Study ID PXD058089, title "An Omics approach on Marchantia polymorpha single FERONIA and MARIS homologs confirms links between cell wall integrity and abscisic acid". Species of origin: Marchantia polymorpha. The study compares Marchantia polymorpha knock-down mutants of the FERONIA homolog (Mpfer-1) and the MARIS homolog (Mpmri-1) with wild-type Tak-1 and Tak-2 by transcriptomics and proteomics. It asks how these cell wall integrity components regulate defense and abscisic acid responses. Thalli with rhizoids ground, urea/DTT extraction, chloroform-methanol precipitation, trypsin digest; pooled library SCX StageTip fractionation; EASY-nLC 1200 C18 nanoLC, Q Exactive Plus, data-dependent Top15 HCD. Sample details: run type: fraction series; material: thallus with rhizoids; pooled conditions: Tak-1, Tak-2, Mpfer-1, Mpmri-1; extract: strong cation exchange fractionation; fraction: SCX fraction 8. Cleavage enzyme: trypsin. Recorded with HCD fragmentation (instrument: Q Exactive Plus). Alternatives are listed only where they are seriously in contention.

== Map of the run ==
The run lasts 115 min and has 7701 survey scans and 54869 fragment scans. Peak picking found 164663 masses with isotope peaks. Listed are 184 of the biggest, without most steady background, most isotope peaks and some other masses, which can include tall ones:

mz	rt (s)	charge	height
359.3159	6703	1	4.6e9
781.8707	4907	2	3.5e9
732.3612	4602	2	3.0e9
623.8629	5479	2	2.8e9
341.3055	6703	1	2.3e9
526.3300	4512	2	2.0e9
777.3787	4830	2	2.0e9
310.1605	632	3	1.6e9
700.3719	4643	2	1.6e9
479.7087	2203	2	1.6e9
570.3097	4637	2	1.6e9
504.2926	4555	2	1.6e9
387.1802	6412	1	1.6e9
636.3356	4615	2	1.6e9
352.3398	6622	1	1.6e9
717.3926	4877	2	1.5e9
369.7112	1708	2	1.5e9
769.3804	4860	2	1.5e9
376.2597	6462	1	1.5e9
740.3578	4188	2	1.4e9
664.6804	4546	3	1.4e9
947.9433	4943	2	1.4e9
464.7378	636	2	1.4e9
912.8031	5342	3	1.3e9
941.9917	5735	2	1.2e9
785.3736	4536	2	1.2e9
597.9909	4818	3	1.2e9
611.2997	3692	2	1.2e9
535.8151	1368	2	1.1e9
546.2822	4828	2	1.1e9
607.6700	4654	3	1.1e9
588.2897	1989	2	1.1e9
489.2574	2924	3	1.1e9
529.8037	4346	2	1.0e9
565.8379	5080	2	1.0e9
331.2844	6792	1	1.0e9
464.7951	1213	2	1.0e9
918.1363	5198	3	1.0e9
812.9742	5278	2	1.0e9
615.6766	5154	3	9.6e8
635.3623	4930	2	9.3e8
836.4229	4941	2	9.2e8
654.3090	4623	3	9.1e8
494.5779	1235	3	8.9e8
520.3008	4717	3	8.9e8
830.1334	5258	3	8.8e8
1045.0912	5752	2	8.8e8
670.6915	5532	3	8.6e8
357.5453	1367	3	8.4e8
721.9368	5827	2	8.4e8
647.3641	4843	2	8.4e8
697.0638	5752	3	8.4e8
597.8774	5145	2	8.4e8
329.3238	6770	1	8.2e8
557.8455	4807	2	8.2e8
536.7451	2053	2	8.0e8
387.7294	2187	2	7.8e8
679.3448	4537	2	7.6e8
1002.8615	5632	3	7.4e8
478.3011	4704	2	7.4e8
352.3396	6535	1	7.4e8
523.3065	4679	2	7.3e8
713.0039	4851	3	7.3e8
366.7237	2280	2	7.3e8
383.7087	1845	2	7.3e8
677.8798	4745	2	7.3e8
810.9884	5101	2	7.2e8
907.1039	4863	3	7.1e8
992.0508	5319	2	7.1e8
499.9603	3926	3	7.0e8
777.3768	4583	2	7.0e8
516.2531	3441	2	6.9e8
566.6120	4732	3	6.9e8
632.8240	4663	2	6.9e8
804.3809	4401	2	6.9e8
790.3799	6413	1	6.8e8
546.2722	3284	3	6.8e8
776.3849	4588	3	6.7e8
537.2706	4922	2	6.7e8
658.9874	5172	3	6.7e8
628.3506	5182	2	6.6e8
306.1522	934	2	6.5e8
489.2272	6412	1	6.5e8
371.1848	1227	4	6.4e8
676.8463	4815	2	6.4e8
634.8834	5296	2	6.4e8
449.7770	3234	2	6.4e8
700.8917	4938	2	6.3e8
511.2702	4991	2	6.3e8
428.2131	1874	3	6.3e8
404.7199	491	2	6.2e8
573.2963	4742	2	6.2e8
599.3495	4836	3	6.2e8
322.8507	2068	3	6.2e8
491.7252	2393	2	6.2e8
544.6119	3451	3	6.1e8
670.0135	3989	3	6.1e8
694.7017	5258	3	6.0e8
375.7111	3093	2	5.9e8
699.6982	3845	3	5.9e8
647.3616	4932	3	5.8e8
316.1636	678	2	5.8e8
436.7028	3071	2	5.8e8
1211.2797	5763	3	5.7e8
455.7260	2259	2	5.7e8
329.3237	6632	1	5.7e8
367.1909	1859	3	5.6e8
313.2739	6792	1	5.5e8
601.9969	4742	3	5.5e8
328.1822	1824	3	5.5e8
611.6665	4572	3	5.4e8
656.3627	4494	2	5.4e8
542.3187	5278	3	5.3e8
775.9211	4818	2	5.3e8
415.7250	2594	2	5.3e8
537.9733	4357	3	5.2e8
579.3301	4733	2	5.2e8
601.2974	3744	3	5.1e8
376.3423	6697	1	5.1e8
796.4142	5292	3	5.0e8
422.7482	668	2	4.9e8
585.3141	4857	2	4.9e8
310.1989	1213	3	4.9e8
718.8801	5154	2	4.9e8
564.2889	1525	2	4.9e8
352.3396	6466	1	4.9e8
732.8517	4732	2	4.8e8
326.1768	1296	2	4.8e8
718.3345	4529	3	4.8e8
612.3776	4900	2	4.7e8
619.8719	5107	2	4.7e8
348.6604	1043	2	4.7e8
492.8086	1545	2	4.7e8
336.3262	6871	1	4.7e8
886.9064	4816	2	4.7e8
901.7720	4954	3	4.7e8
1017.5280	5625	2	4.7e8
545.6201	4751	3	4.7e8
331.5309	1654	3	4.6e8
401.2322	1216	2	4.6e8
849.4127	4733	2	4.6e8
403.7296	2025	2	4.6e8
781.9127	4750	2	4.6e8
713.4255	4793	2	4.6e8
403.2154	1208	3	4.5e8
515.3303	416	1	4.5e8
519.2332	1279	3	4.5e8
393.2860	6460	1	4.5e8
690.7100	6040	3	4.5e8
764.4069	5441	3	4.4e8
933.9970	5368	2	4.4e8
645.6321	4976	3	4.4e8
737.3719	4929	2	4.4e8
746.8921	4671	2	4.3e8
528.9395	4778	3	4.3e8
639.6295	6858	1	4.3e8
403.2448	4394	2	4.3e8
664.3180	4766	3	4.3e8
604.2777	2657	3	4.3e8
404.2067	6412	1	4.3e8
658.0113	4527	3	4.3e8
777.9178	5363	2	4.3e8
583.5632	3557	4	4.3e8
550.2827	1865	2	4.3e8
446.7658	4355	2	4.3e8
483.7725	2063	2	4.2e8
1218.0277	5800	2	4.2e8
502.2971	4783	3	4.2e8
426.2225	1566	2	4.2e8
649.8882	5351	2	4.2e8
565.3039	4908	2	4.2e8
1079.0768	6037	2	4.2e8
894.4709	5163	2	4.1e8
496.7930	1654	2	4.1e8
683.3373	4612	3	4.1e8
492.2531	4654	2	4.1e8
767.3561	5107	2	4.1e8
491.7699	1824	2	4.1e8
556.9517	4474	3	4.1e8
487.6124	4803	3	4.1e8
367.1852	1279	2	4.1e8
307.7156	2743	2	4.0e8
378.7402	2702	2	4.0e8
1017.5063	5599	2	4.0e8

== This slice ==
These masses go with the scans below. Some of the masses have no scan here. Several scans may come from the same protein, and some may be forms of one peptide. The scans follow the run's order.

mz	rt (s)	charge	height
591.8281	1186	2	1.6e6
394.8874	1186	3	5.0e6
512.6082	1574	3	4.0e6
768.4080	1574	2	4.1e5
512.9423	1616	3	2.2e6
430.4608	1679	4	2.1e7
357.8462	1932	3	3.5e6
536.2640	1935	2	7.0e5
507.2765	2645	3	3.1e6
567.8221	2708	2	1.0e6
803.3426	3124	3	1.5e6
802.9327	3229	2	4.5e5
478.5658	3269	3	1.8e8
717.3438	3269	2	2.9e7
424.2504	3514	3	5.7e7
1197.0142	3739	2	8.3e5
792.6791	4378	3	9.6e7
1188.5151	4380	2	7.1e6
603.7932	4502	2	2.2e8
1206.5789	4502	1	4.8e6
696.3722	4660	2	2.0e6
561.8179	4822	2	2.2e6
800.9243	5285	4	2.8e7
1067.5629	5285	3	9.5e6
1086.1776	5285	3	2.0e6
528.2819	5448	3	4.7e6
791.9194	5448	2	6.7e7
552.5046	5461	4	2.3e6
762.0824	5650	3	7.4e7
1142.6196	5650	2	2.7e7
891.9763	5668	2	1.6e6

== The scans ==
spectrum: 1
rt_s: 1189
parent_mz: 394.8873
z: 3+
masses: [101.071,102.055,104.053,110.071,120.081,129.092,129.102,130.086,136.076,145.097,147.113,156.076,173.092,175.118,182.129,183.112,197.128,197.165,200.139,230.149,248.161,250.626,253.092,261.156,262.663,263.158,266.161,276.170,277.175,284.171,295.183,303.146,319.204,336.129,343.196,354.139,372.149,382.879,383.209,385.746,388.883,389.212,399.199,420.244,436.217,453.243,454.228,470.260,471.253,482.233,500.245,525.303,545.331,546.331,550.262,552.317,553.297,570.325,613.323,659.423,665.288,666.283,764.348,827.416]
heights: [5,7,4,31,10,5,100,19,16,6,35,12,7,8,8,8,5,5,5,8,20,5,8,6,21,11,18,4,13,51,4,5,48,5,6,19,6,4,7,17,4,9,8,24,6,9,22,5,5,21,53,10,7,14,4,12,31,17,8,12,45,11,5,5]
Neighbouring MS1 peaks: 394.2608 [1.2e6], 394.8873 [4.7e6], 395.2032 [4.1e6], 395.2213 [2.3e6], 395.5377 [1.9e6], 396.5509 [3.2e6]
Interpretation: QVKDVITDHK
Estimated confidence: 99%
Close rivals: none
Protein: malate dehydrogenase (NADP(+)) (MARPO_0031s0108, A0A2R6X7Q8)
Assignments: 147.11: y1+ | 284.17: y2+ | 399.20: y3+ | 500.25: y4+ | 250.63: y4++ | 613.32: y5+ | 827.42: y7+ | 471.25: b4+ | 570.33: b5+ | 129.10: y1-H2O+ | 130.09: y1-NH3+ | 266.16: y2-H2O+ | 482.23: y4-H2O+ | 453.24: b4-H2O+ | 454.23: b4-NH3+ | 552.32: b5-H2O+ | 553.30: b5-NH3+ | 101.07: a1+ | 200.14: a2+ | 388.88: p-H2O+++ | 389.21: p-NH3+++ | 336.13: internal TDH-H2O | 343.20: internal VKD | 354.14: internal TDH | 110.07: immonium H

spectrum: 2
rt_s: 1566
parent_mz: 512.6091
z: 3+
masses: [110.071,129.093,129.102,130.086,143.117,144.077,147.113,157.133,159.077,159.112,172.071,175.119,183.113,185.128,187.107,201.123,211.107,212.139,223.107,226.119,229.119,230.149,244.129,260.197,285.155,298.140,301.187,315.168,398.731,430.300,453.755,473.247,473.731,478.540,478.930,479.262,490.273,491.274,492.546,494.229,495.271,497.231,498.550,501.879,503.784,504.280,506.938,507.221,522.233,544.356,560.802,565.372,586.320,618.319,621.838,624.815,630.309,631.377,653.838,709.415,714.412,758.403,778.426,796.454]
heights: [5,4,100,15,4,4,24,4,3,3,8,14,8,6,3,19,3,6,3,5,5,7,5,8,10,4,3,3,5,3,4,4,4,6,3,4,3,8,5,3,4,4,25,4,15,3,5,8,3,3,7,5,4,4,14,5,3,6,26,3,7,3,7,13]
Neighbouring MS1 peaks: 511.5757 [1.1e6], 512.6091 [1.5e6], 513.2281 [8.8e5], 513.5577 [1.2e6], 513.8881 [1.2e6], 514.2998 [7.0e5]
Interpretation: TKADVDKM(ox)SNGLIK
Estimated confidence: 99%
Close rivals: none
Protein: Elongation factor G, chloroplastic (AXG93_4577s1040, A0A176W5Y1)
Assignments: 147.11: y1+ | 260.20: y2+ | 430.30: y4+ | 631.38: y6+ | 453.76: y8++ | 560.80: y10++ | 618.32: y11++ | 653.84: y12++ | 230.15: b2+ | 301.19: b3+ | 630.31: b6+ | 758.40: b7+ | 129.10: y1-H2O+ | 130.09: y1-NH3+ | 714.41: y7-CH4SO+ | 586.32: y11-CH4SO++ | 621.84: y12-CH4SO++ | 212.14: b2-H2O+ | 491.27: p-CH4SO+++ | 506.94: p-NH3+++ | 285.16: internal NGL | 315.17: internal KAD

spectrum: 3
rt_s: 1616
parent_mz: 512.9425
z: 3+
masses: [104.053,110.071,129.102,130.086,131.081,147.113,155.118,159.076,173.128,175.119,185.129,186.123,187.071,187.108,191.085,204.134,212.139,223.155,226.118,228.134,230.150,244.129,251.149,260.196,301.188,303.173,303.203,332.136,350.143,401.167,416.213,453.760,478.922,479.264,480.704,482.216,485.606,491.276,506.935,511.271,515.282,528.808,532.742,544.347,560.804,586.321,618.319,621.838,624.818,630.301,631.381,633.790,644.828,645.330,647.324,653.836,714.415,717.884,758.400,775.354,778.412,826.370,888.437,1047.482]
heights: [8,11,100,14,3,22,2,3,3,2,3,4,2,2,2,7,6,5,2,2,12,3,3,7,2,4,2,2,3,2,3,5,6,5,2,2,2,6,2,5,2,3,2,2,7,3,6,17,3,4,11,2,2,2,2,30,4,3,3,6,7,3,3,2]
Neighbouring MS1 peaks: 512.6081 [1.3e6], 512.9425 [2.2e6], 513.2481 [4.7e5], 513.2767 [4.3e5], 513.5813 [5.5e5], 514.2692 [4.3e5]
Interpretation: TKADVDKM(ox)SNGLIK with an M+1 precursor
Estimated confidence: 99%
Close rivals: none
Protein: Elongation factor G, chloroplastic (AXG93_4577s1040, A0A176W5Y1)
Assignments: 147.11: y1+ | 260.20: y2+ | 544.35: y5+ | 631.38: y6+ | 778.41: y7+ | 453.76: y8++ | 511.27: y9++ | 560.80: y10++ | 618.32: y11++ | 653.84: y12++ | 717.88: y13++ | 478.92: y13+++ | 230.15: b2+ | 301.19: b3+ | 416.21: b4+ | 515.28: b5+ | 758.40: b7+ | 129.10: y1-H2O+ | 130.09: y1-NH3+ | 714.42: y7-CH4SO+ | 528.81: y10-CH4SO++ | 586.32: y11-CH4SO++ | 621.84: y12-CH4SO++ | 644.83: y12-H2O++ | 645.33: y12-NH3++ | 212.14: b2-H2O+ | 491.28: p-CH4SO+++ | 506.94: p-NH3+++ | 159.08: internal AD-CO | 187.07: internal AD | 244.13: internal DK | 401.17: internal ADVD | 104.05: immonium M

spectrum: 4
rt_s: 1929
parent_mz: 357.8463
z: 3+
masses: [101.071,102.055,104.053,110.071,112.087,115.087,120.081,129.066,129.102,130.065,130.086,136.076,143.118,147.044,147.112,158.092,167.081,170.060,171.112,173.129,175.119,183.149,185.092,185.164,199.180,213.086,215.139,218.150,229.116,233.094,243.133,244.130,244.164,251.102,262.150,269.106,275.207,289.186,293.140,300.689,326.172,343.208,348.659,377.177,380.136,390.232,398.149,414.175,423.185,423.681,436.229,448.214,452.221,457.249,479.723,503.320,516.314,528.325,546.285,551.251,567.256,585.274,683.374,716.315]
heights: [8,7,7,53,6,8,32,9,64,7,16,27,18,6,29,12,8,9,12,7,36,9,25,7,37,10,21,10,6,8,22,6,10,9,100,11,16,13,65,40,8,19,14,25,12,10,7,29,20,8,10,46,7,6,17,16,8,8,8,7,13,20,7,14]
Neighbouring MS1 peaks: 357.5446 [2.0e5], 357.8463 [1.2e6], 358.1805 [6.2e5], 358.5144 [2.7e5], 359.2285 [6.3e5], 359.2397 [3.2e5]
Interpretation: LLEMHAN(deam)SR
Estimated confidence: 99%
Close rivals: none
Protein: Elongation factor G, chloroplastic (AXG93_4577s1040, A0A176W5Y1)
Assignments: 175.12: y1+ | 262.15: y2+ | 377.18: y3+ | 448.21: y4+ | 585.27: y5+ | 293.14: y5++ | 716.32: y6+ | 423.19: y7++ | 479.72: y8++ | 158.09: y1-NH3+ | 414.18: y7-H2O++ | 199.18: a2+ | 215.14: internal LE-CO | 243.13: internal LE | 269.11: internal MH | 380.14: internal EMH-H2O | 398.15: internal EMH | 102.06: immonium E | 104.05: immonium M | 110.07: immonium H | 112.09: immonium R-NH3

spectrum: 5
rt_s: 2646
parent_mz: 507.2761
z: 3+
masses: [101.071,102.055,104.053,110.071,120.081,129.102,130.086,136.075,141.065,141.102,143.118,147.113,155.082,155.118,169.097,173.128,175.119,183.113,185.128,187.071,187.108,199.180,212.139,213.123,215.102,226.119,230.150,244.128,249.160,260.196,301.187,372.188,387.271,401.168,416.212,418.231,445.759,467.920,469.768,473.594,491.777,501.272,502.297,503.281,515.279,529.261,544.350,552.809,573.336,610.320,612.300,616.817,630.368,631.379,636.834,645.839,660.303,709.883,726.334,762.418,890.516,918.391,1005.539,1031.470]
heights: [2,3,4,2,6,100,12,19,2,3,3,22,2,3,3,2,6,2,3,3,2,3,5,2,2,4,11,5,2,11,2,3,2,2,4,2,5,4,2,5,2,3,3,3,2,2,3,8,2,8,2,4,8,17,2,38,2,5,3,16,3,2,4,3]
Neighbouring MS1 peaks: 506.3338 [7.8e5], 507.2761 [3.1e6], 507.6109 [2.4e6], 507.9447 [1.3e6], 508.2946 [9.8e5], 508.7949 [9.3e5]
Relative to scan 2, this peptide measures about 16.00 Da lighter. The peaks in common include scan 2's b2+, b3+, y1+, y2+ and y6+. Shifted by that mass, divided by the ion's charge: that scan's y8++ to 445.76, y10++ to 552.81, y11++ to 610.32, y12++ to 645.84.
Interpretation: TKADVDKMSNGLIK
Estimated confidence: 99%
Close rivals: none
Protein: Elongation factor G, chloroplastic (AXG93_4577s1040, A0A176W5Y1)
Assignments: 147.11: y1+ | 260.20: y2+ | 544.35: y5+ | 631.38: y6+ | 762.42: y7+ | 890.52: y8+ | 445.76: y8++ | 1005.54: y9+ | 552.81: y10++ | 610.32: y11++ | 645.84: y12++ | 709.88: y13++ | 473.59: y13+++ | 230.15: b2+ | 301.19: b3+ | 416.21: b4+ | 515.28: b5+ | 129.10: y1-H2O+ | 130.09: y1-NH3+ | 636.83: y12-H2O++ | 212.14: b2-H2O+ | 213.12: b2-NH3+ | 612.30: b6-H2O+ | 501.27: p-H2O+++ | 187.07: internal AD | 187.11: internal DV-CO | 215.10: internal DV | 244.13: internal DK | 372.19: internal SNGL | 401.17: internal ADVD | 104.05: immonium M

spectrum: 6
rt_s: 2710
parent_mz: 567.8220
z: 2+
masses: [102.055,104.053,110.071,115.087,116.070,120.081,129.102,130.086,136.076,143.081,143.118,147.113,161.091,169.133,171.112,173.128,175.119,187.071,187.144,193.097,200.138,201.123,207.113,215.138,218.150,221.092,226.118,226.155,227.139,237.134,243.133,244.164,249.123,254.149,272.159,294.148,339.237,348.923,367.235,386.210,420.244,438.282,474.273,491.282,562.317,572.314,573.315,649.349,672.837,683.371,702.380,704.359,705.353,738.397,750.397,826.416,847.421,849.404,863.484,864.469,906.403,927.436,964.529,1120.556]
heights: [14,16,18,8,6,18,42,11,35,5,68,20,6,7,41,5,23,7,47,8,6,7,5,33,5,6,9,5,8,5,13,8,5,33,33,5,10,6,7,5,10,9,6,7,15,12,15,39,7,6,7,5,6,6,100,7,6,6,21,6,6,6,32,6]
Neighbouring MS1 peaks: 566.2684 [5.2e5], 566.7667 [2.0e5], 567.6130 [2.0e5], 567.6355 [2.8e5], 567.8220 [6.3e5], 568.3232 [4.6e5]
Interpretation: GITITSAATTAK
Estimated confidence: 99%
Close rivals: none
Protein: Elongation factor G, chloroplastic (AXG93_4577s1040, A0A176W5Y1)
Assignments: 147.11: y1+ | 218.15: y2+ | 420.24: y4+ | 491.28: y5+ | 562.32: y6+ | 649.35: y7+ | 750.40: y8+ | 863.48: y9+ | 964.53: y10+ | 171.11: b2+ | 272.16: b3+ | 129.10: y1-H2O+ | 130.09: y1-NH3+ | 200.14: y2-H2O+ | 201.12: y2-NH3+ | 254.15: b3-H2O+ | 367.24: b4-H2O+ | 143.12: a2+ | 244.16: a3+ | 115.09: internal AA-CO | 143.08: internal AA | 187.14: internal IT-CO | 215.14: internal IT

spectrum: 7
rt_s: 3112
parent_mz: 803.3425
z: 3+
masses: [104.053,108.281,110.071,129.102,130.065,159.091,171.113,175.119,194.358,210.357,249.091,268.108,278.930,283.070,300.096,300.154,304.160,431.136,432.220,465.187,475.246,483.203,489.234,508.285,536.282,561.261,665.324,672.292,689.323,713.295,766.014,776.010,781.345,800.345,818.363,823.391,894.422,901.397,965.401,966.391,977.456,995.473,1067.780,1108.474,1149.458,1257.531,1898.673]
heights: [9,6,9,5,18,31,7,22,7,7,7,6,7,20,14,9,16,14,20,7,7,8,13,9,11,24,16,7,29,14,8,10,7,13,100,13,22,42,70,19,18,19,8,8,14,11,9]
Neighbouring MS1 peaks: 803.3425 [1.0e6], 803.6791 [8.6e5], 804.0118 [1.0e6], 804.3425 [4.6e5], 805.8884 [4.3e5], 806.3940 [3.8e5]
Interpretation: IGEVHEGTATM(ox)DWM(ox)EQEQER
Estimated confidence: 99%
Close rivals: none
Protein: Elongation factor G, chloroplastic (AXG93_4577s1040, A0A176W5Y1)
Assignments: 175.12: y1+ | 304.16: y2+ | 432.22: y3+ | 561.26: y4+ | 689.32: y5+ | 818.36: y6+ | 965.40: y7+ | 483.20: y7++ | 171.11: b2+ | 300.15: b3+ | 536.28: b5+ | 665.32: b6+ | 823.39: b8+ | 894.42: b9+ | 995.47: b10+ | 1257.53: b12+ | 672.29: y5-NH3+ | 800.35: y6-H2O+ | 901.40: y7-CH4SO+ | 977.46: b10-H2O+ | 489.23: b10-H2O++ | 508.29: a5+ | 249.09: internal TM(ox) | 104.05: immonium M | 110.07: immonium H | 159.09: immonium W

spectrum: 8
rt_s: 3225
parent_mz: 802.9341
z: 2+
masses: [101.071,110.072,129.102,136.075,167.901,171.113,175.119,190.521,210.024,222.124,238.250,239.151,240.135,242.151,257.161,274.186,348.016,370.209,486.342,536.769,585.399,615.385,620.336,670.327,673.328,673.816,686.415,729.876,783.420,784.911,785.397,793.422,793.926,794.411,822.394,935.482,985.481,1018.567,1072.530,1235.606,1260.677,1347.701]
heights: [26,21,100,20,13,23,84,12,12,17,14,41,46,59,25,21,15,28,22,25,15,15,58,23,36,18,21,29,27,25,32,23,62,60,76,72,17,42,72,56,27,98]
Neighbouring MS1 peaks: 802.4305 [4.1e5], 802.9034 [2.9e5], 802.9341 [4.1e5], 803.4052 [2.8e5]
Interpretation: KQSGGQGQFAEIVVR with an M+1 precursor
Estimated confidence: 99%
Close rivals: none
Protein: Elongation factor G, chloroplastic (AXG93_4577s1040, A0A176W5Y1)
Assignments: 175.12: y1+ | 274.19: y2+ | 486.34: y4+ | 615.39: y5+ | 686.42: y6+ | 1018.57: y9+ | 1260.68: y12+ | 1347.70: y13+ | 257.16: b2+ | 729.88: y14-NH3++ | 239.15: b2-H2O+ | 240.14: b2-NH3+ | 793.42: p-H2O++ | 793.93: p-NH3++ | 101.07: immonium Q

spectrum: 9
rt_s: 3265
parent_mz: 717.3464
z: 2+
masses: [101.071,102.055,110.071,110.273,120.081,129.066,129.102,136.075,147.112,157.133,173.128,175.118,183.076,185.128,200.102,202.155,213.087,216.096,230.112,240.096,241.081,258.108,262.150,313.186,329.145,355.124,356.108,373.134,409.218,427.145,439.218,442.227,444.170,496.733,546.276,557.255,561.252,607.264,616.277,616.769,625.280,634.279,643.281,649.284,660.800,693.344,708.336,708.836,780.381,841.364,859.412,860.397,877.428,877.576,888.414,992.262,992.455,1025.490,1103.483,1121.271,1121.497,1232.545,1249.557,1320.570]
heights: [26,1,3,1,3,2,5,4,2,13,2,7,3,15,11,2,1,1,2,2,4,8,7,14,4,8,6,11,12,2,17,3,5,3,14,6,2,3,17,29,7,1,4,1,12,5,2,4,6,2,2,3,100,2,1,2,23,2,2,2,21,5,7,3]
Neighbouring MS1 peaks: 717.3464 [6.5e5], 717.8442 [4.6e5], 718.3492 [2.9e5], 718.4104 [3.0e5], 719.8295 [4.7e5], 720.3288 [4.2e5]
Interpretation: LAQEDPSFHFSR
Estimated confidence: 99%
Close rivals: none
Protein: Elongation factor G, chloroplastic (AXG93_4577s1040, A0A176W5Y1)
Assignments: 175.12: y1+ | 262.15: y2+ | 409.22: y3+ | 546.28: y4+ | 693.34: y5+ | 780.38: y6+ | 877.43: y7+ | 439.22: y7++ | 992.46: y8+ | 496.73: y8++ | 1121.50: y9+ | 561.25: y9++ | 1249.56: y10+ | 625.28: y10++ | 660.80: y11++ | 185.13: b2+ | 313.19: b3+ | 442.23: b4+ | 557.26: b5+ | 888.41: b8+ | 859.41: y7-H2O+ | 860.40: y7-NH3+ | 1103.48: y9-H2O+ | 616.28: y10-H2O++ | 616.77: y10-NH3++ | 157.13: a2+ | 708.34: p-H2O++ | 200.10: internal AQ | 213.09: internal DP | 230.11: internal QE-CO | 240.10: internal QE-H2O | 258.11: internal QE | 329.15: internal AQE | 355.12: internal QED-H2O | 373.13: internal QED | 444.17: internal AQED | 101.07: immonium Q | 102.06: immonium E | 110.07: immonium H | 120.08: immonium F

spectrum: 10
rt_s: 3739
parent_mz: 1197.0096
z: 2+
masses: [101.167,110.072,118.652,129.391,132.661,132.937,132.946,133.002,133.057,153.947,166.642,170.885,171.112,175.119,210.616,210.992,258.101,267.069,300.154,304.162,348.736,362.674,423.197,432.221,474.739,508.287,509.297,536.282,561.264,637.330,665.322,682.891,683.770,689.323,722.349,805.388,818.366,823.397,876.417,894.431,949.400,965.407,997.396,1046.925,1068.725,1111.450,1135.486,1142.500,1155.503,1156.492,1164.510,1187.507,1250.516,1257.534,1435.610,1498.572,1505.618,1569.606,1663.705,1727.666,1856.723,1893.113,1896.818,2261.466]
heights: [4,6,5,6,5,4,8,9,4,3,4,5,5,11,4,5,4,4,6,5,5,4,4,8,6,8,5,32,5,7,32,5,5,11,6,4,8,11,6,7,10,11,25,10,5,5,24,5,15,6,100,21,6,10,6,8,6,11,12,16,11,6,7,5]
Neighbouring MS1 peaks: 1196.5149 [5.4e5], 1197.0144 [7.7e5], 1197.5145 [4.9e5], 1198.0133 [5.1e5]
Interpretation: IGEVHEGTATM(ox)DWMEQEQER with an M+1 precursor
Estimated confidence: 99%
Close rivals: none
Protein: Elongation factor G, chloroplastic (AXG93_4577s1040, A0A176W5Y1)
Assignments: 175.12: y1+ | 304.16: y2+ | 432.22: y3+ | 561.26: y4+ | 689.32: y5+ | 818.37: y6+ | 949.40: y7+ | 1135.49: y8+ | 1250.52: y9+ | 1498.57: y11+ | 1569.61: y12+ | 1727.67: y14+ | 1856.72: y15+ | 997.40: y16++ | 1046.93: y17++ | 1111.45: y18++ | 171.11: b2+ | 300.15: b3+ | 536.28: b5+ | 665.32: b6+ | 722.35: b7+ | 823.40: b8+ | 894.43: b9+ | 1142.50: b11+ | 1257.53: b12+ | 1505.62: y12-CH4SO+ | 1663.71: y14-CH4SO+ | 965.41: y16-CH4SO++ | 805.39: b8-H2O+ | 876.42: b9-H2O+ | 508.29: a5+ | 637.33: a6+ | 1164.51: p-CH4SO++ | 1187.51: p-H2O++ | 423.20: internal GEVH | 110.07: immonium H

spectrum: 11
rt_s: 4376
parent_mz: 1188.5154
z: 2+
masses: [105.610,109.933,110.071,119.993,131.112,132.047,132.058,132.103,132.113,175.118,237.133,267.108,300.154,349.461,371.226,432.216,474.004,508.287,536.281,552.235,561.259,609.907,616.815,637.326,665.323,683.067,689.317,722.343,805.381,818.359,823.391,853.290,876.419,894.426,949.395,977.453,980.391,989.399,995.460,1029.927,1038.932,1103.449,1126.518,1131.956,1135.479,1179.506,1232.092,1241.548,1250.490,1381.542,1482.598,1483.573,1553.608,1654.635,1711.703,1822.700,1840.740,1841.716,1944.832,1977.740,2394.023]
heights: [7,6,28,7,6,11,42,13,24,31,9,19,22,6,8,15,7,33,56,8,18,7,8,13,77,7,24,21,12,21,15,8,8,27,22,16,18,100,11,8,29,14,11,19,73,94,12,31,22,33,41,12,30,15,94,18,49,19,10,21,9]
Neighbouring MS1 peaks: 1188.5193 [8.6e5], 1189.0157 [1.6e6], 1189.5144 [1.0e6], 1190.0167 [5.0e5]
Against scan 7, the neutral mass is about 31.99 Da lighter. Recurring here: that scan's b8+, b9+, b10+, y1+, y3+, y4+, y5+ and y6+.
Interpretation: IGEVHEGTATMDWMEQEQER
Estimated confidence: 99%
Close rivals: none
Protein: Elongation factor G, chloroplastic (AXG93_4577s1040, A0A176W5Y1)
Assignments: 175.12: y1+ | 432.22: y3+ | 561.26: y4+ | 689.32: y5+ | 818.36: y6+ | 949.40: y7+ | 1135.48: y8+ | 1250.49: y9+ | 1381.54: y10+ | 1482.60: y11+ | 1553.61: y12+ | 1711.70: y14+ | 1840.74: y15+ | 989.40: y16++ | 1038.93: y17++ | 1103.45: y18++ | 1131.96: y19++ | 300.15: b3+ | 536.28: b5+ | 665.32: b6+ | 722.34: b7+ | 823.39: b8+ | 894.43: b9+ | 995.46: b10+ | 1126.52: b11+ | 1241.55: b12+ | 1944.83: b17+ | 1822.70: y15-H2O+ | 980.39: y16-H2O++ | 1029.93: y17-H2O++ | 805.38: b8-H2O+ | 876.42: b9-H2O+ | 977.45: b10-H2O+ | 508.29: a5+ | 637.33: a6+ | 1179.51: p-H2O++ | 237.13: internal VH | 267.11: internal HE | 110.07: immonium H

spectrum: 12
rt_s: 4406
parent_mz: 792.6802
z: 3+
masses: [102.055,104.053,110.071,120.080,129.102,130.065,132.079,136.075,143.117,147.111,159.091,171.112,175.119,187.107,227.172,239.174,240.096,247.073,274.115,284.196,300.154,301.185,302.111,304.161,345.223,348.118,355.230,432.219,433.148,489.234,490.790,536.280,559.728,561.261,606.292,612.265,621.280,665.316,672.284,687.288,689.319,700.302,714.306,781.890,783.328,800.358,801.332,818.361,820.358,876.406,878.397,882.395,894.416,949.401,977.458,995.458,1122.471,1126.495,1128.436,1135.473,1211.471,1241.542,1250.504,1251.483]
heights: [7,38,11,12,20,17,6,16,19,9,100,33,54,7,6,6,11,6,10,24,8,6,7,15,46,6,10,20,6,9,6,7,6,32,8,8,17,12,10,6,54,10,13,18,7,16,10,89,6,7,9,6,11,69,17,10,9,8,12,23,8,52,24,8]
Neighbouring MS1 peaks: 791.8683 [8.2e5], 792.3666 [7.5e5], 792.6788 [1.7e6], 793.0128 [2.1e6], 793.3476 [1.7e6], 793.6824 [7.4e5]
Same neutral mass as scan 11, in a different charge state. Recurring here: scan 11's y1+, y3+, y4+, y5+, y6+, y7+, y8+ and y9+.
Interpretation: IGEVHEGTATMDWMEQEQER
Estimated confidence: 99%
Close rivals: none
Protein: Elongation factor G, chloroplastic (AXG93_4577s1040, A0A176W5Y1)
Assignments: 175.12: y1+ | 304.16: y2+ | 432.22: y3+ | 561.26: y4+ | 689.32: y5+ | 818.36: y6+ | 949.40: y7+ | 1135.47: y8+ | 1250.50: y9+ | 171.11: b2+ | 300.15: b3+ | 536.28: b5+ | 1241.54: b12+ | 621.28: b12++ | 800.36: y6-H2O+ | 801.33: y6-NH3+ | 559.73: y8-NH3++ | 977.46: b10-H2O+ | 489.23: b10-H2O++ | 612.27: b12-H2O++ | 143.12: a2+ | 247.07: internal MD | 302.11: internal DW | 348.12: internal TMD | 102.06: immonium E | 104.05: immonium M | 110.07: immonium H | 159.09: immonium W

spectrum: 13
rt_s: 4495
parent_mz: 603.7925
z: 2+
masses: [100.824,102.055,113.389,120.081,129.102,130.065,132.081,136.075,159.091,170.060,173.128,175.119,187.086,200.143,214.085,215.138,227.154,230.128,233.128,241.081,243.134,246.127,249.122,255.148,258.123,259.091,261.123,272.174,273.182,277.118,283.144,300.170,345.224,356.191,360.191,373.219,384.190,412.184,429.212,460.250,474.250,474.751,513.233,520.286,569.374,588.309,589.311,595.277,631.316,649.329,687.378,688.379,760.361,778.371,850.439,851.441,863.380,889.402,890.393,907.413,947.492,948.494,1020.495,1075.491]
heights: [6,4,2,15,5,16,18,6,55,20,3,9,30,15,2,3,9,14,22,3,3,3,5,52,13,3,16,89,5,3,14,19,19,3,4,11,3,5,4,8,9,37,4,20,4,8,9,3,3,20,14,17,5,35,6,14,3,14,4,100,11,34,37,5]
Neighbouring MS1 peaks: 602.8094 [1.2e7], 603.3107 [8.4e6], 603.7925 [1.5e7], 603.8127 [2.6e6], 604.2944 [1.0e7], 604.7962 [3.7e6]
Interpretation: WLEEEFTPR
Estimated confidence: 99%
Close rivals: none
Protein: malate dehydrogenase (NADP(+)) (MARPO_0031s0108, A0A2R6X7Q8)
Assignments: 175.12: y1+ | 272.17: y2+ | 373.22: y3+ | 520.29: y4+ | 649.33: y5+ | 778.37: y6+ | 907.41: y7+ | 1020.50: y8+ | 300.17: b2+ | 429.21: b3+ | 255.15: y2-NH3+ | 356.19: y3-NH3+ | 631.32: y5-H2O+ | 760.36: y6-H2O+ | 889.40: y7-H2O+ | 890.39: y7-NH3+ | 595.28: p-NH3++ | 215.14: internal LE-CO | 241.08: internal EE-H2O | 243.13: internal LE | 249.12: internal FT | 259.09: internal EE | 277.12: internal EF | 102.06: immonium E | 120.08: immonium F | 159.09: immonium W

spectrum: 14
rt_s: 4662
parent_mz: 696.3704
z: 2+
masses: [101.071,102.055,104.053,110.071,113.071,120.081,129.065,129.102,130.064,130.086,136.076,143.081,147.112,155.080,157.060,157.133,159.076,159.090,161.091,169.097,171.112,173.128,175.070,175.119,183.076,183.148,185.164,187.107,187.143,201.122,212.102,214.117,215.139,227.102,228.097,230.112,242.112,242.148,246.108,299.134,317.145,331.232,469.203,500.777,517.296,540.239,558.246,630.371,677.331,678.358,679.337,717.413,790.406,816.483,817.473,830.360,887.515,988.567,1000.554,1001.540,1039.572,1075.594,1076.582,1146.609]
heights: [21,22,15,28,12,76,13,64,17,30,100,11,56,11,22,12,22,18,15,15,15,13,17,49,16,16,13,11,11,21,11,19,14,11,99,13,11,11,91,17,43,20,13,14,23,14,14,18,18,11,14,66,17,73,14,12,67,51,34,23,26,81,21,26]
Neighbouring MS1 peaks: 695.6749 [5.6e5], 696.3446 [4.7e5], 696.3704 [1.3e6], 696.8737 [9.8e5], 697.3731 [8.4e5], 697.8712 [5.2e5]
Interpretation: SSAASTAVSIADAIK
Estimated confidence: 99%
Close rivals: none
Protein: malate dehydrogenase (NADP(+)) (MARPO_0031s0108, A0A2R6X7Q8)
Assignments: 147.11: y1+ | 331.23: y3+ | 517.30: y5+ | 717.41: y7+ | 816.48: y8+ | 887.52: y9+ | 988.57: y10+ | 1075.59: y11+ | 175.07: b2+ | 246.11: b3+ | 317.15: b4+ | 129.10: y1-H2O+ | 130.09: y1-NH3+ | 157.06: b2-H2O+ | 228.10: b3-H2O+ | 299.13: b4-H2O+ | 558.25: b7-H2O+ | 143.08: internal AA | 159.08: internal SA | 169.10: internal VS-H2O | 171.11: internal AV | 173.13: internal SI-CO | 187.11: internal VS | 201.12: internal SI | 212.10: internal SAA-H2O | 230.11: internal SAA

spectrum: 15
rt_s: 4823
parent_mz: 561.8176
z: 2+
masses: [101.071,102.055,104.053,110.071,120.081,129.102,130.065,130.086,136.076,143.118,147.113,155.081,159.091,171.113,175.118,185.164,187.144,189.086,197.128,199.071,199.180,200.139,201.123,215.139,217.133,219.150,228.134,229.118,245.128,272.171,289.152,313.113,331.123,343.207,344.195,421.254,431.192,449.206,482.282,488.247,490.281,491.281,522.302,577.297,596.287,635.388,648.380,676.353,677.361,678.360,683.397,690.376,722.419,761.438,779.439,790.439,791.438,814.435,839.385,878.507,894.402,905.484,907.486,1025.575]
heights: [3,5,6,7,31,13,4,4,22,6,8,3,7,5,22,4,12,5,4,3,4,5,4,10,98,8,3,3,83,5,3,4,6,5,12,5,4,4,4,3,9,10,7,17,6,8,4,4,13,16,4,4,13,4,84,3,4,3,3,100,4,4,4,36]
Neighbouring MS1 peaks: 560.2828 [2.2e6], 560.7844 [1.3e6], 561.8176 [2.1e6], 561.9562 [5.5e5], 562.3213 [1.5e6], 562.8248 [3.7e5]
Interpretation: PFVGSLTFVR
Estimated confidence: 99%
Close rivals: none
Protein: Elongation factor G, chloroplastic (AXG93_4577s1040, A0A176W5Y1)
Assignments: 175.12: y1+ | 421.25: y3+ | 522.30: y4+ | 635.39: y5+ | 722.42: y6+ | 779.44: y7+ | 878.51: y8+ | 1025.58: y9+ | 245.13: b2+ | 344.20: b3+ | 488.25: b5+ | 217.13: a2+ | 187.14: internal LT-CO | 197.13: internal LT-H2O | 201.12: internal SL | 215.14: internal LT | 120.08: immonium F

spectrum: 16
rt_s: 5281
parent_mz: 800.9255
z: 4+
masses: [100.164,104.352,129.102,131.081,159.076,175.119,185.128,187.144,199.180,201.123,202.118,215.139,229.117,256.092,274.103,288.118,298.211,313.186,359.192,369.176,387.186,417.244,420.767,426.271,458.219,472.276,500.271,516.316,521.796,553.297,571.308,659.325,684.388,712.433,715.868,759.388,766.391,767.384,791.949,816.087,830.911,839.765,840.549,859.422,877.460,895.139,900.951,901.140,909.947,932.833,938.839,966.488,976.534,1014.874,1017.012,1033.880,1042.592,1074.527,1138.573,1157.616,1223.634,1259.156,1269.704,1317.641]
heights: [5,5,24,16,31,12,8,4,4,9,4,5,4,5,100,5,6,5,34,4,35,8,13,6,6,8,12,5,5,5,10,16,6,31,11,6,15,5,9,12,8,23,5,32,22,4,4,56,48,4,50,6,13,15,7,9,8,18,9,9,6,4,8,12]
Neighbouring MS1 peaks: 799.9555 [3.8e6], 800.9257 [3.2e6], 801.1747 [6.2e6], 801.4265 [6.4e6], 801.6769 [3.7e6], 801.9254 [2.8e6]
Interpretation: TGDIIALAGLKDTITGETLC(cam)DSDKPVVLER
Estimated confidence: 99%
Close rivals: none
Protein: Elongation factor G, chloroplastic (AXG93_4577s1040, A0A176W5Y1)
Assignments: 175.12: y1+ | 417.24: y3+ | 516.32: y4+ | 712.43: y6+ | 420.77: y7++ | 1042.59: y9+ | 521.80: y9++ | 1157.62: y10+ | 1317.64: y11+ | 659.33: y11++ | 715.87: y12++ | 766.39: y13++ | 830.91: y14++ | 859.42: y15++ | 909.95: y16++ | 966.49: y17++ | 1017.01: y18++ | 1074.53: y19++ | 1138.57: y20++ | 759.39: y20+++ | 1223.63: y22++ | 816.09: y22+++ | 839.77: y23+++ | 877.46: y24+++ | 901.14: y25+++ | 938.84: y26+++ | 976.53: y27+++ | 1014.87: y28+++ | 1033.88: y29+++ | 159.08: b2+ | 274.10: b3+ | 387.19: b4+ | 500.27: b5+ | 571.31: b6+ | 684.39: b7+ | 1269.70: b13+ | 256.09: b3-H2O+ | 369.18: b4-H2O+ | 553.30: b6-H2O+ | 131.08: a2+ | 359.19: a4+ | 472.28: a5+ | 185.13: internal IA | 187.14: internal TI-CO | 201.12: internal DI-CO | 215.14: internal TI | 229.12: internal DI | 288.12: internal TGE | 298.21: internal IIA | 313.19: internal ALAG

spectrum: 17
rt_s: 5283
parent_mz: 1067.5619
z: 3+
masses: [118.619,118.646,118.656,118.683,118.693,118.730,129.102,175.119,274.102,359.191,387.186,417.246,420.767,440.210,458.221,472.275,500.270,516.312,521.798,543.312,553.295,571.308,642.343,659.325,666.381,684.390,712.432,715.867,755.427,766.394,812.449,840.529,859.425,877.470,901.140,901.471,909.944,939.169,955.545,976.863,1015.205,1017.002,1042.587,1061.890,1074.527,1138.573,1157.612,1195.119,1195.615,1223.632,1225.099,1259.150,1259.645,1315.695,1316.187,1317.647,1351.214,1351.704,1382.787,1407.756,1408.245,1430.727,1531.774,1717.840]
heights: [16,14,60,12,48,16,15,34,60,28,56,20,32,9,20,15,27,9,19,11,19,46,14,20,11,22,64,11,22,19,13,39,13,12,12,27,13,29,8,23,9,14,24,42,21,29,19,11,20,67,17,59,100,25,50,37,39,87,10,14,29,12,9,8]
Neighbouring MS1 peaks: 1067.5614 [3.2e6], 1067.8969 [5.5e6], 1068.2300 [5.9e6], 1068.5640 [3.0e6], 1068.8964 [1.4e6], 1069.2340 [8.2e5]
Same neutral mass as scan 16, in a different charge state and at about the same time. The peaks in common include that scan's y11++, y12++, y13++, y15++, y16++, y19++, y20++ and y22++.
Interpretation: TGDIIALAGLKDTITGETLC(cam)DSDKPVVLER
Estimated confidence: 99%
Close rivals: none
Protein: Elongation factor G, chloroplastic (AXG93_4577s1040, A0A176W5Y1)
Assignments: 175.12: y1+ | 417.25: y3+ | 516.31: y4+ | 712.43: y6+ | 840.53: y7+ | 420.77: y7++ | 1042.59: y9+ | 521.80: y9++ | 1157.61: y10+ | 1317.65: y11+ | 659.33: y11++ | 1430.73: y12+ | 715.87: y12++ | 1531.77: y13+ | 766.39: y13++ | 1717.84: y15+ | 859.43: y15++ | 909.94: y16++ | 1074.53: y19++ | 1138.57: y20++ | 1195.12: y21++ | 1223.63: y22++ | 1259.15: y23++ | 1315.70: y24++ | 1351.21: y25++ | 1407.76: y26++ | 274.10: b3+ | 387.19: b4+ | 500.27: b5+ | 571.31: b6+ | 684.39: b7+ | 755.43: b8+ | 812.45: b9+ | 1382.79: b14+ | 553.30: b6-H2O+ | 666.38: b7-H2O+ | 877.47: b18-NH3++ | 359.19: a4+ | 472.28: a5+ | 543.31: a6+ | 1061.89: p-NH3+++ | 1195.62: y21++ isotope | 1259.65: y23++ isotope | 1316.19: y24++ isotope | 1351.70: y25++ isotope | 1408.25: y26++ isotope

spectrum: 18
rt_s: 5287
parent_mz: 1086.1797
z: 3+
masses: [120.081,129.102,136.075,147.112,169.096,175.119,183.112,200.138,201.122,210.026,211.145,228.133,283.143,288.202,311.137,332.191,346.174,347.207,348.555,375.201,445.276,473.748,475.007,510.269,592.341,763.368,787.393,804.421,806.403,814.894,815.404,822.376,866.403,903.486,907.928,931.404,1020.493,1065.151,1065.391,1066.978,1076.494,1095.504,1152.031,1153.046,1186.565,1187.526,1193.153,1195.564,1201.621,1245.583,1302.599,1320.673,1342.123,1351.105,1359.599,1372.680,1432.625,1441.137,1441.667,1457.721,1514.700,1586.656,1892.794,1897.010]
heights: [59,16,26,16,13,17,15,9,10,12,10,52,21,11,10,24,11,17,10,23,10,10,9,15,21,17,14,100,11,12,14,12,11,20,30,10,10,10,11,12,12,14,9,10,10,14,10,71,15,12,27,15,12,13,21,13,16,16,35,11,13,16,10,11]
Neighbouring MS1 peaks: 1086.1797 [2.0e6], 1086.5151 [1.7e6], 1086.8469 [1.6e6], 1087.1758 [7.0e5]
Interpretation: AGVFYDNVSNC(cam)TIWGNHSTTQVPDFLNAK with an M+1 precursor
Estimated confidence: 98%
Close rivals: none
Protein: malate dehydrogenase (NADP(+)) (MARPO_0031s0108, A0A2R6X7Q8)
Assignments: 147.11: y1+ | 332.19: y3+ | 445.28: y4+ | 592.34: y5+ | 804.42: y7+ | 903.49: y8+ | 1320.67: y12+ | 1457.72: y13+ | 814.89: y15++ | 907.93: y16++ | 1152.03: y20++ | 1195.56: y21++ | 1359.60: y24++ | 1441.14: y25++ | 1514.70: y26++ | 228.13: b3+ | 375.20: b4+ | 866.40: b8+ | 1441.67: b13+ | 129.10: y1-H2O+ | 201.12: y2-NH3+ | 787.39: y7-NH3+ | 806.40: y15-NH3++ | 1186.57: y21-H2O++ | 1351.11: y24-NH3++ | 1432.63: y25-NH3++ | 200.14: a3+ | 347.21: a4+ | 283.14: internal FY-CO | 311.14: internal FY | 120.08: immonium F | 136.08: immonium Y

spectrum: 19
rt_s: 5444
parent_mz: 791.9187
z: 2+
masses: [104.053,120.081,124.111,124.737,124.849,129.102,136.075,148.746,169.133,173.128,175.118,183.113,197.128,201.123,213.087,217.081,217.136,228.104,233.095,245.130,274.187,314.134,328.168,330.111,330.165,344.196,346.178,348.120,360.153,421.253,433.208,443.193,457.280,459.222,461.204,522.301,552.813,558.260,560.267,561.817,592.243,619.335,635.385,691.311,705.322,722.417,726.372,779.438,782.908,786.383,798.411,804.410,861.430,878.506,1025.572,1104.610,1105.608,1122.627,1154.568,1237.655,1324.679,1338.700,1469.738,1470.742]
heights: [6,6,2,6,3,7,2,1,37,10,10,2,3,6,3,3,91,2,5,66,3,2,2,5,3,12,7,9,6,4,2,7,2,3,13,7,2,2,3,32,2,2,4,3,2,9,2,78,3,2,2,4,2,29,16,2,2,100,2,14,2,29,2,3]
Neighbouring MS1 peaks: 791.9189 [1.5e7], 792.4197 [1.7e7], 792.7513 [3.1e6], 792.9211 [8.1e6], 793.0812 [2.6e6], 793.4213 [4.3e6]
Compared with scan 15, this peptide measures about 460.20 Da heavier. Recurring here: that scan's y1+, y3+, y4+, y5+, y6+, y7+, y8+ and y9+. Shifted by that mass: that scan's b2+ to 705.32 (b6+ here).
Interpretation: IMTDPFVGSLTFVR
Estimated confidence: 99%
Close rivals: none
Protein: Elongation factor G, chloroplastic (AXG93_4577s1040, A0A176W5Y1)
Assignments: 175.12: y1+ | 274.19: y2+ | 421.25: y3+ | 522.30: y4+ | 635.39: y5+ | 722.42: y6+ | 779.44: y7+ | 878.51: y8+ | 1025.57: y9+ | 1122.63: y10+ | 561.82: y10++ | 1237.66: y11+ | 619.34: y11++ | 1338.70: y12+ | 1469.74: y13+ | 245.13: b2+ | 346.18: b3+ | 461.20: b4+ | 558.26: b5+ | 705.32: b6+ | 1104.61: y10-H2O+ | 1105.61: y10-NH3+ | 552.81: y10-H2O++ | 726.37: y13-H2O++ | 328.17: b3-H2O+ | 443.19: b4-H2O+ | 786.38: b7-H2O+ | 217.14: a2+ | 433.21: a4+ | 782.91: p-H2O++ | 173.13: internal SL-CO | 183.11: internal SL-H2O | 201.12: internal SL | 213.09: internal DP | 217.08: internal TD | 233.10: internal MT | 314.13: internal TDP | 330.11: internal MTD-H2O | 344.20: internal PFV | 348.12: internal MTD | 360.15: internal DPF | 459.22: internal DPFV | 104.05: immonium M | 120.08: immonium F | 1470.74: y13+ isotope

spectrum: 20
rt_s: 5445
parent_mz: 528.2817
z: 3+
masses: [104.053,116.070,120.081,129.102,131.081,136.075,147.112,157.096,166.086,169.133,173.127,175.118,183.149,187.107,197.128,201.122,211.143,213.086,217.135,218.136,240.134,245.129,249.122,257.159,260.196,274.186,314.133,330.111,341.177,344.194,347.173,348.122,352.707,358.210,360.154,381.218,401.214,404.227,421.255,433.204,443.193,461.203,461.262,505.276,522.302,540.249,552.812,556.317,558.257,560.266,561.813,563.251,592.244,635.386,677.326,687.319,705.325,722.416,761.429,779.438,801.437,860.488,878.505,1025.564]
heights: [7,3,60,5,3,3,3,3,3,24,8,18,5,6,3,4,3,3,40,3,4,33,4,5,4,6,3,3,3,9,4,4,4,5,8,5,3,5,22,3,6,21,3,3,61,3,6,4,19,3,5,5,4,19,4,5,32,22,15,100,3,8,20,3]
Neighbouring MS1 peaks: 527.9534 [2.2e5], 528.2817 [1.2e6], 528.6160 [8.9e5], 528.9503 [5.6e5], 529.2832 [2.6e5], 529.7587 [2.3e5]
The same neutral mass as scan 19, in a different charge state and at about the same time. Recurring here: scan 19's y3+, y4+, y5+, y6+, y7+, y8+, y9+ and y10++.
Interpretation: IMTDPFVGSLTFVR
Estimated confidence: 99%
Close rivals: none
Protein: Elongation factor G, chloroplastic (AXG93_4577s1040, A0A176W5Y1)
Assignments: 175.12: y1+ | 274.19: y2+ | 421.26: y3+ | 522.30: y4+ | 635.39: y5+ | 722.42: y6+ | 779.44: y7+ | 878.51: y8+ | 1025.56: y9+ | 561.81: y10++ | 245.13: b2+ | 461.20: b4+ | 558.26: b5+ | 705.33: b6+ | 257.16: y2-NH3+ | 404.23: y3-NH3+ | 505.28: y4-NH3+ | 352.71: y6-H2O++ | 761.43: y7-H2O+ | 381.22: y7-H2O++ | 860.49: y8-H2O+ | 552.81: y10-H2O++ | 443.19: b4-H2O+ | 540.25: b5-H2O+ | 687.32: b6-H2O+ | 217.14: a2+ | 677.33: a6+ | 129.10: internal VG-CO | 157.10: internal VG | 173.13: internal SL-CO | 201.12: internal SL | 213.09: internal DP | 249.12: internal TF | 314.13: internal TDP | 330.11: internal MTD-H2O | 344.19: internal PFV | 348.12: internal MTD | 360.15: internal DPF | 401.21: internal PFVG | 104.05: immonium M | 120.08: immonium F | 218.14: a2+ isotope

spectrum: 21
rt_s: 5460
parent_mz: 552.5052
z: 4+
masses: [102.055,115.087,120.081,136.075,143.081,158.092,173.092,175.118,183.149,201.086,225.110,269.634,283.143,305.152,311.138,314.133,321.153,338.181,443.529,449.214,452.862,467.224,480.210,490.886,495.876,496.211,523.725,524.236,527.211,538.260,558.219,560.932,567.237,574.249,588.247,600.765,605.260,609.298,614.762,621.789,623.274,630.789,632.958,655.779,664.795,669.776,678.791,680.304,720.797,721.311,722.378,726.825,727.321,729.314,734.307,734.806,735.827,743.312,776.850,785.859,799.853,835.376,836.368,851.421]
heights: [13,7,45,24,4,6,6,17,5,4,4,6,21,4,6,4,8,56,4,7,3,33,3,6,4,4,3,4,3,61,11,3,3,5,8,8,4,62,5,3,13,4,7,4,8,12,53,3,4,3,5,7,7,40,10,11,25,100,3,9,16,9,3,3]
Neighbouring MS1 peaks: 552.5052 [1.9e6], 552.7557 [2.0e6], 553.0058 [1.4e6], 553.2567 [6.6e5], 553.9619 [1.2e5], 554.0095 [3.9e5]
Interpretation: FYSEPIPENLQELAAEYR with a calcium ion in place of two protons (+37.947 Da) (unlocalised)
Estimated confidence: 90%
Close rivals: none
Protein: Elongation factor G, chloroplastic (AXG93_4577s1040, A0A176W5Y1)
Assignments: 175.12: y1+ | 338.18: y2+ | 467.22: y3+ | 538.26: y4+ | 269.63: y4++ | 609.30: y5+ | 305.15: y5++ | 722.38: y6+ | 851.42: y7+ | 735.83: y12++ | 311.14: b2+ | 527.21: b4+ | 158.09: y1-NH3+ | 321.15: y2-NH3+ | 449.21: y3-H2O+ | 225.11: y3-H2O++ | 678.79: y11-NH3++ | 726.83: y12-H2O++ | 727.32: y12-NH3++ | 283.14: a2+ | 115.09: internal AA-CO | 143.08: internal AA | 173.09: internal AE-CO | 201.09: internal AE | 314.13: internal SEP | 102.06: immonium E | 120.08: immonium F | 136.08: immonium Y

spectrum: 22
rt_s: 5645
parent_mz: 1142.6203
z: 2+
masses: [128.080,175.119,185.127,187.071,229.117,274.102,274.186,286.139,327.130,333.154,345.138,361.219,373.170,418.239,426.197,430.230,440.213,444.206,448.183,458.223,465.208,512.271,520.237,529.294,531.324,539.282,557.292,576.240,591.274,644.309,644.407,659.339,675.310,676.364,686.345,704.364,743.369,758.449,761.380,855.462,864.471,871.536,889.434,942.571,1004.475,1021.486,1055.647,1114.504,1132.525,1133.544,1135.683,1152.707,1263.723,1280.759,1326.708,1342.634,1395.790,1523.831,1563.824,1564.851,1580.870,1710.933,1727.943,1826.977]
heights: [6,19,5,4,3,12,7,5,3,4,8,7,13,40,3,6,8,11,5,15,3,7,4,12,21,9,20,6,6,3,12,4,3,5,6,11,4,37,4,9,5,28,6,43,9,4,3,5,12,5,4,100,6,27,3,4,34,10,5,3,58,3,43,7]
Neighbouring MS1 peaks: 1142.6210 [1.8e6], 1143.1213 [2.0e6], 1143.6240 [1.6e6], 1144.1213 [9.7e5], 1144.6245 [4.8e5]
Interpretation: LASGEVFGQDQPIALNLLGSVR
Estimated confidence: 99%
Close rivals: none
Protein: malate dehydrogenase (NADP(+)) (MARPO_0031s0108, A0A2R6X7Q8)
Assignments: 175.12: y1+ | 274.19: y2+ | 361.22: y3+ | 418.24: y4+ | 531.32: y5+ | 644.41: y6+ | 758.45: y7+ | 871.54: y8+ | 942.57: y9+ | 1055.65: y10+ | 1152.71: y11+ | 1280.76: y12+ | 1395.79: y13+ | 1580.87: y15+ | 1727.94: y16+ | 864.47: y16++ | 185.13: b2+ | 458.22: b5+ | 557.29: b6+ | 704.36: b7+ | 761.38: b8+ | 889.43: b9+ | 1004.48: b10+ | 1132.53: b11+ | 1135.68: y11-NH3+ | 855.46: y16-H2O++ | 440.21: b5-H2O+ | 539.28: b6-H2O+ | 686.35: b7-H2O+ | 743.37: b8-H2O+ | 1114.50: b11-H2O+ | 430.23: a5+ | 529.29: a6+ | 676.36: a7+ | 187.07: internal GE | 229.12: internal EV | 274.10: internal SGE | 286.14: internal GEV | 333.15: internal FGQ | 345.14: internal ASGE | 373.17: internal SGEV | 448.18: internal FGQD

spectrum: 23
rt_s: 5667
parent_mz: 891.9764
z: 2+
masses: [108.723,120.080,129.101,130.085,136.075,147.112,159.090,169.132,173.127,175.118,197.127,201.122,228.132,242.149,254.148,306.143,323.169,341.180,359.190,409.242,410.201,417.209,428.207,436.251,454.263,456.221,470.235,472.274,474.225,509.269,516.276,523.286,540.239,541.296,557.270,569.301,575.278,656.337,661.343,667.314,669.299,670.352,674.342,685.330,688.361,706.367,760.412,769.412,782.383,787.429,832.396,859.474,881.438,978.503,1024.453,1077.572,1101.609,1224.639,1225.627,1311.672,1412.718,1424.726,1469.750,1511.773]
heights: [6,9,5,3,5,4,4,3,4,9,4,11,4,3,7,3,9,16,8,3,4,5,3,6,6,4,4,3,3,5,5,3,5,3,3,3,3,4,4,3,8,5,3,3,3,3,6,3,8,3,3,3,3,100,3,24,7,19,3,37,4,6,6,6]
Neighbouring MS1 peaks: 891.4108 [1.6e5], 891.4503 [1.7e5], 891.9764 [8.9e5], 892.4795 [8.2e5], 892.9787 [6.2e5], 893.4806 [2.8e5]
Interpretation: GTISLSFVPVLC(cam)GSAFK
Estimated confidence: 99%
Close rivals: none
Protein: Elongation factor G, chloroplastic (AXG93_4577s1040, A0A176W5Y1)
Assignments: 147.11: y1+ | 509.27: y5+ | 669.30: y6+ | 782.38: y7+ | 978.50: y9+ | 1077.57: y10+ | 1224.64: y11+ | 1311.67: y12+ | 656.34: y12++ | 1511.77: y14+ | 359.19: b4+ | 472.27: b5+ | 706.37: b7+ | 129.10: y1-H2O+ | 130.09: y1-NH3+ | 254.15: b3-H2O+ | 341.18: b4-H2O+ | 454.26: b5-H2O+ | 541.30: b6-H2O+ | 688.36: b7-H2O+ | 787.43: b8-H2O+ | 169.13: internal VP-CO | 173.13: internal IS-CO | 197.13: internal VP | 201.12: internal IS | 306.14: internal SAF | 120.08: immonium F

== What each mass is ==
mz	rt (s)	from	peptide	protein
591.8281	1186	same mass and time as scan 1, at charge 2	QVKDVITDHK	malate dehydrogenase (NADP(+)) (A0A2R6X7Q8)
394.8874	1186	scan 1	QVKDVITDHK	malate dehydrogenase (NADP(+)) (A0A2R6X7Q8)
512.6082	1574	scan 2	TKADVDKM(ox)SNGLIK	Elongation factor G, chloroplastic (A0A176W5Y1)
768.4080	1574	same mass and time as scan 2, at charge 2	TKADVDKM(ox)SNGLIK	Elongation factor G, chloroplastic (A0A176W5Y1)
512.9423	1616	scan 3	TKADVDKM(ox)SNGLIK with an M+1 precursor	Elongation factor G, chloroplastic (A0A176W5Y1)
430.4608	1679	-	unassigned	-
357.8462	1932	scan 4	LLEMHAN(deam)SR	Elongation factor G, chloroplastic (A0A176W5Y1)
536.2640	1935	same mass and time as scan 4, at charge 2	LLEMHAN(deam)SR	Elongation factor G, chloroplastic (A0A176W5Y1)
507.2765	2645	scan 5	TKADVDKMSNGLIK	Elongation factor G, chloroplastic (A0A176W5Y1)
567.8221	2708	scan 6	GITITSAATTAK	Elongation factor G, chloroplastic (A0A176W5Y1)
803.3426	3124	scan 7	IGEVHEGTATM(ox)DWM(ox)EQEQER	Elongation factor G, chloroplastic (A0A176W5Y1)
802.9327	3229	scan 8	KQSGGQGQFAEIVVR with an M+1 precursor	Elongation factor G, chloroplastic (A0A176W5Y1)
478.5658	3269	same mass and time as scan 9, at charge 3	LAQEDPSFHFSR	Elongation factor G, chloroplastic (A0A176W5Y1)
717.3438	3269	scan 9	LAQEDPSFHFSR	Elongation factor G, chloroplastic (A0A176W5Y1)
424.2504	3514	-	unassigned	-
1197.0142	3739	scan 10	IGEVHEGTATM(ox)DWMEQEQER with an M+1 precursor	Elongation factor G, chloroplastic (A0A176W5Y1)
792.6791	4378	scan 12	IGEVHEGTATMDWMEQEQER	Elongation factor G, chloroplastic (A0A176W5Y1)
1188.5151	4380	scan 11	IGEVHEGTATMDWMEQEQER	Elongation factor G, chloroplastic (A0A176W5Y1)
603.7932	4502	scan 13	WLEEEFTPR	malate dehydrogenase (NADP(+)) (A0A2R6X7Q8)
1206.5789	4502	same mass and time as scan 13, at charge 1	WLEEEFTPR	malate dehydrogenase (NADP(+)) (A0A2R6X7Q8)
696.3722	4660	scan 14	SSAASTAVSIADAIK	malate dehydrogenase (NADP(+)) (A0A2R6X7Q8)
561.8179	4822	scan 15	PFVGSLTFVR	Elongation factor G, chloroplastic (A0A176W5Y1)
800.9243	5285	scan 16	TGDIIALAGLKDTITGETLC(cam)DSDKPVVLER	Elongation factor G, chloroplastic (A0A176W5Y1)
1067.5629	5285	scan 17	TGDIIALAGLKDTITGETLC(cam)DSDKPVVLER	Elongation factor G, chloroplastic (A0A176W5Y1)
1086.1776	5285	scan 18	AGVFYDNVSNC(cam)TIWGNHSTTQVPDFLNAK with an M+1 precursor	malate dehydrogenase (NADP(+)) (A0A2R6X7Q8)
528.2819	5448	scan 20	IMTDPFVGSLTFVR	Elongation factor G, chloroplastic (A0A176W5Y1)
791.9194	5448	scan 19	IMTDPFVGSLTFVR	Elongation factor G, chloroplastic (A0A176W5Y1)
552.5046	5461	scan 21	FYSEPIPENLQELAAEYR, carrying a calcium ion in place of two protons (+37.947 Da) at an undetermined site	Elongation factor G, chloroplastic (A0A176W5Y1)
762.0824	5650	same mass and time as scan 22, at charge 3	LASGEVFGQDQPIALNLLGSVR	malate dehydrogenase (NADP(+)) (A0A2R6X7Q8)
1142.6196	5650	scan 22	LASGEVFGQDQPIALNLLGSVR	malate dehydrogenase (NADP(+)) (A0A2R6X7Q8)
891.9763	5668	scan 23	GTISLSFVPVLC(cam)GSAFK	Elongation factor G, chloroplastic (A0A176W5Y1)

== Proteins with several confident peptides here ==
- Scans 1, 13, 14, 18 and 22: 5 peptides of malate dehydrogenase (NADP(+)) (MARPO_0031s0108, A0A2R6X7Q8). These scans cover residues 355-376, 502-530, 535-553 and 568-582 of its 678 residues.
- Scans 2, 3, 4, 5, 6, 7, 8, 9, 10, 11, 12, 15, 16, 17, 19, 20, 21 and 23: 11 peptides of Elongation factor G, chloroplastic (AXG93_4577s1040, A0A176W5Y1). These scans cover residues 132-163, 287-304, 340-356, 409-422, 448-456, 464-493, 509-534 and 591-605 of its 790 residues.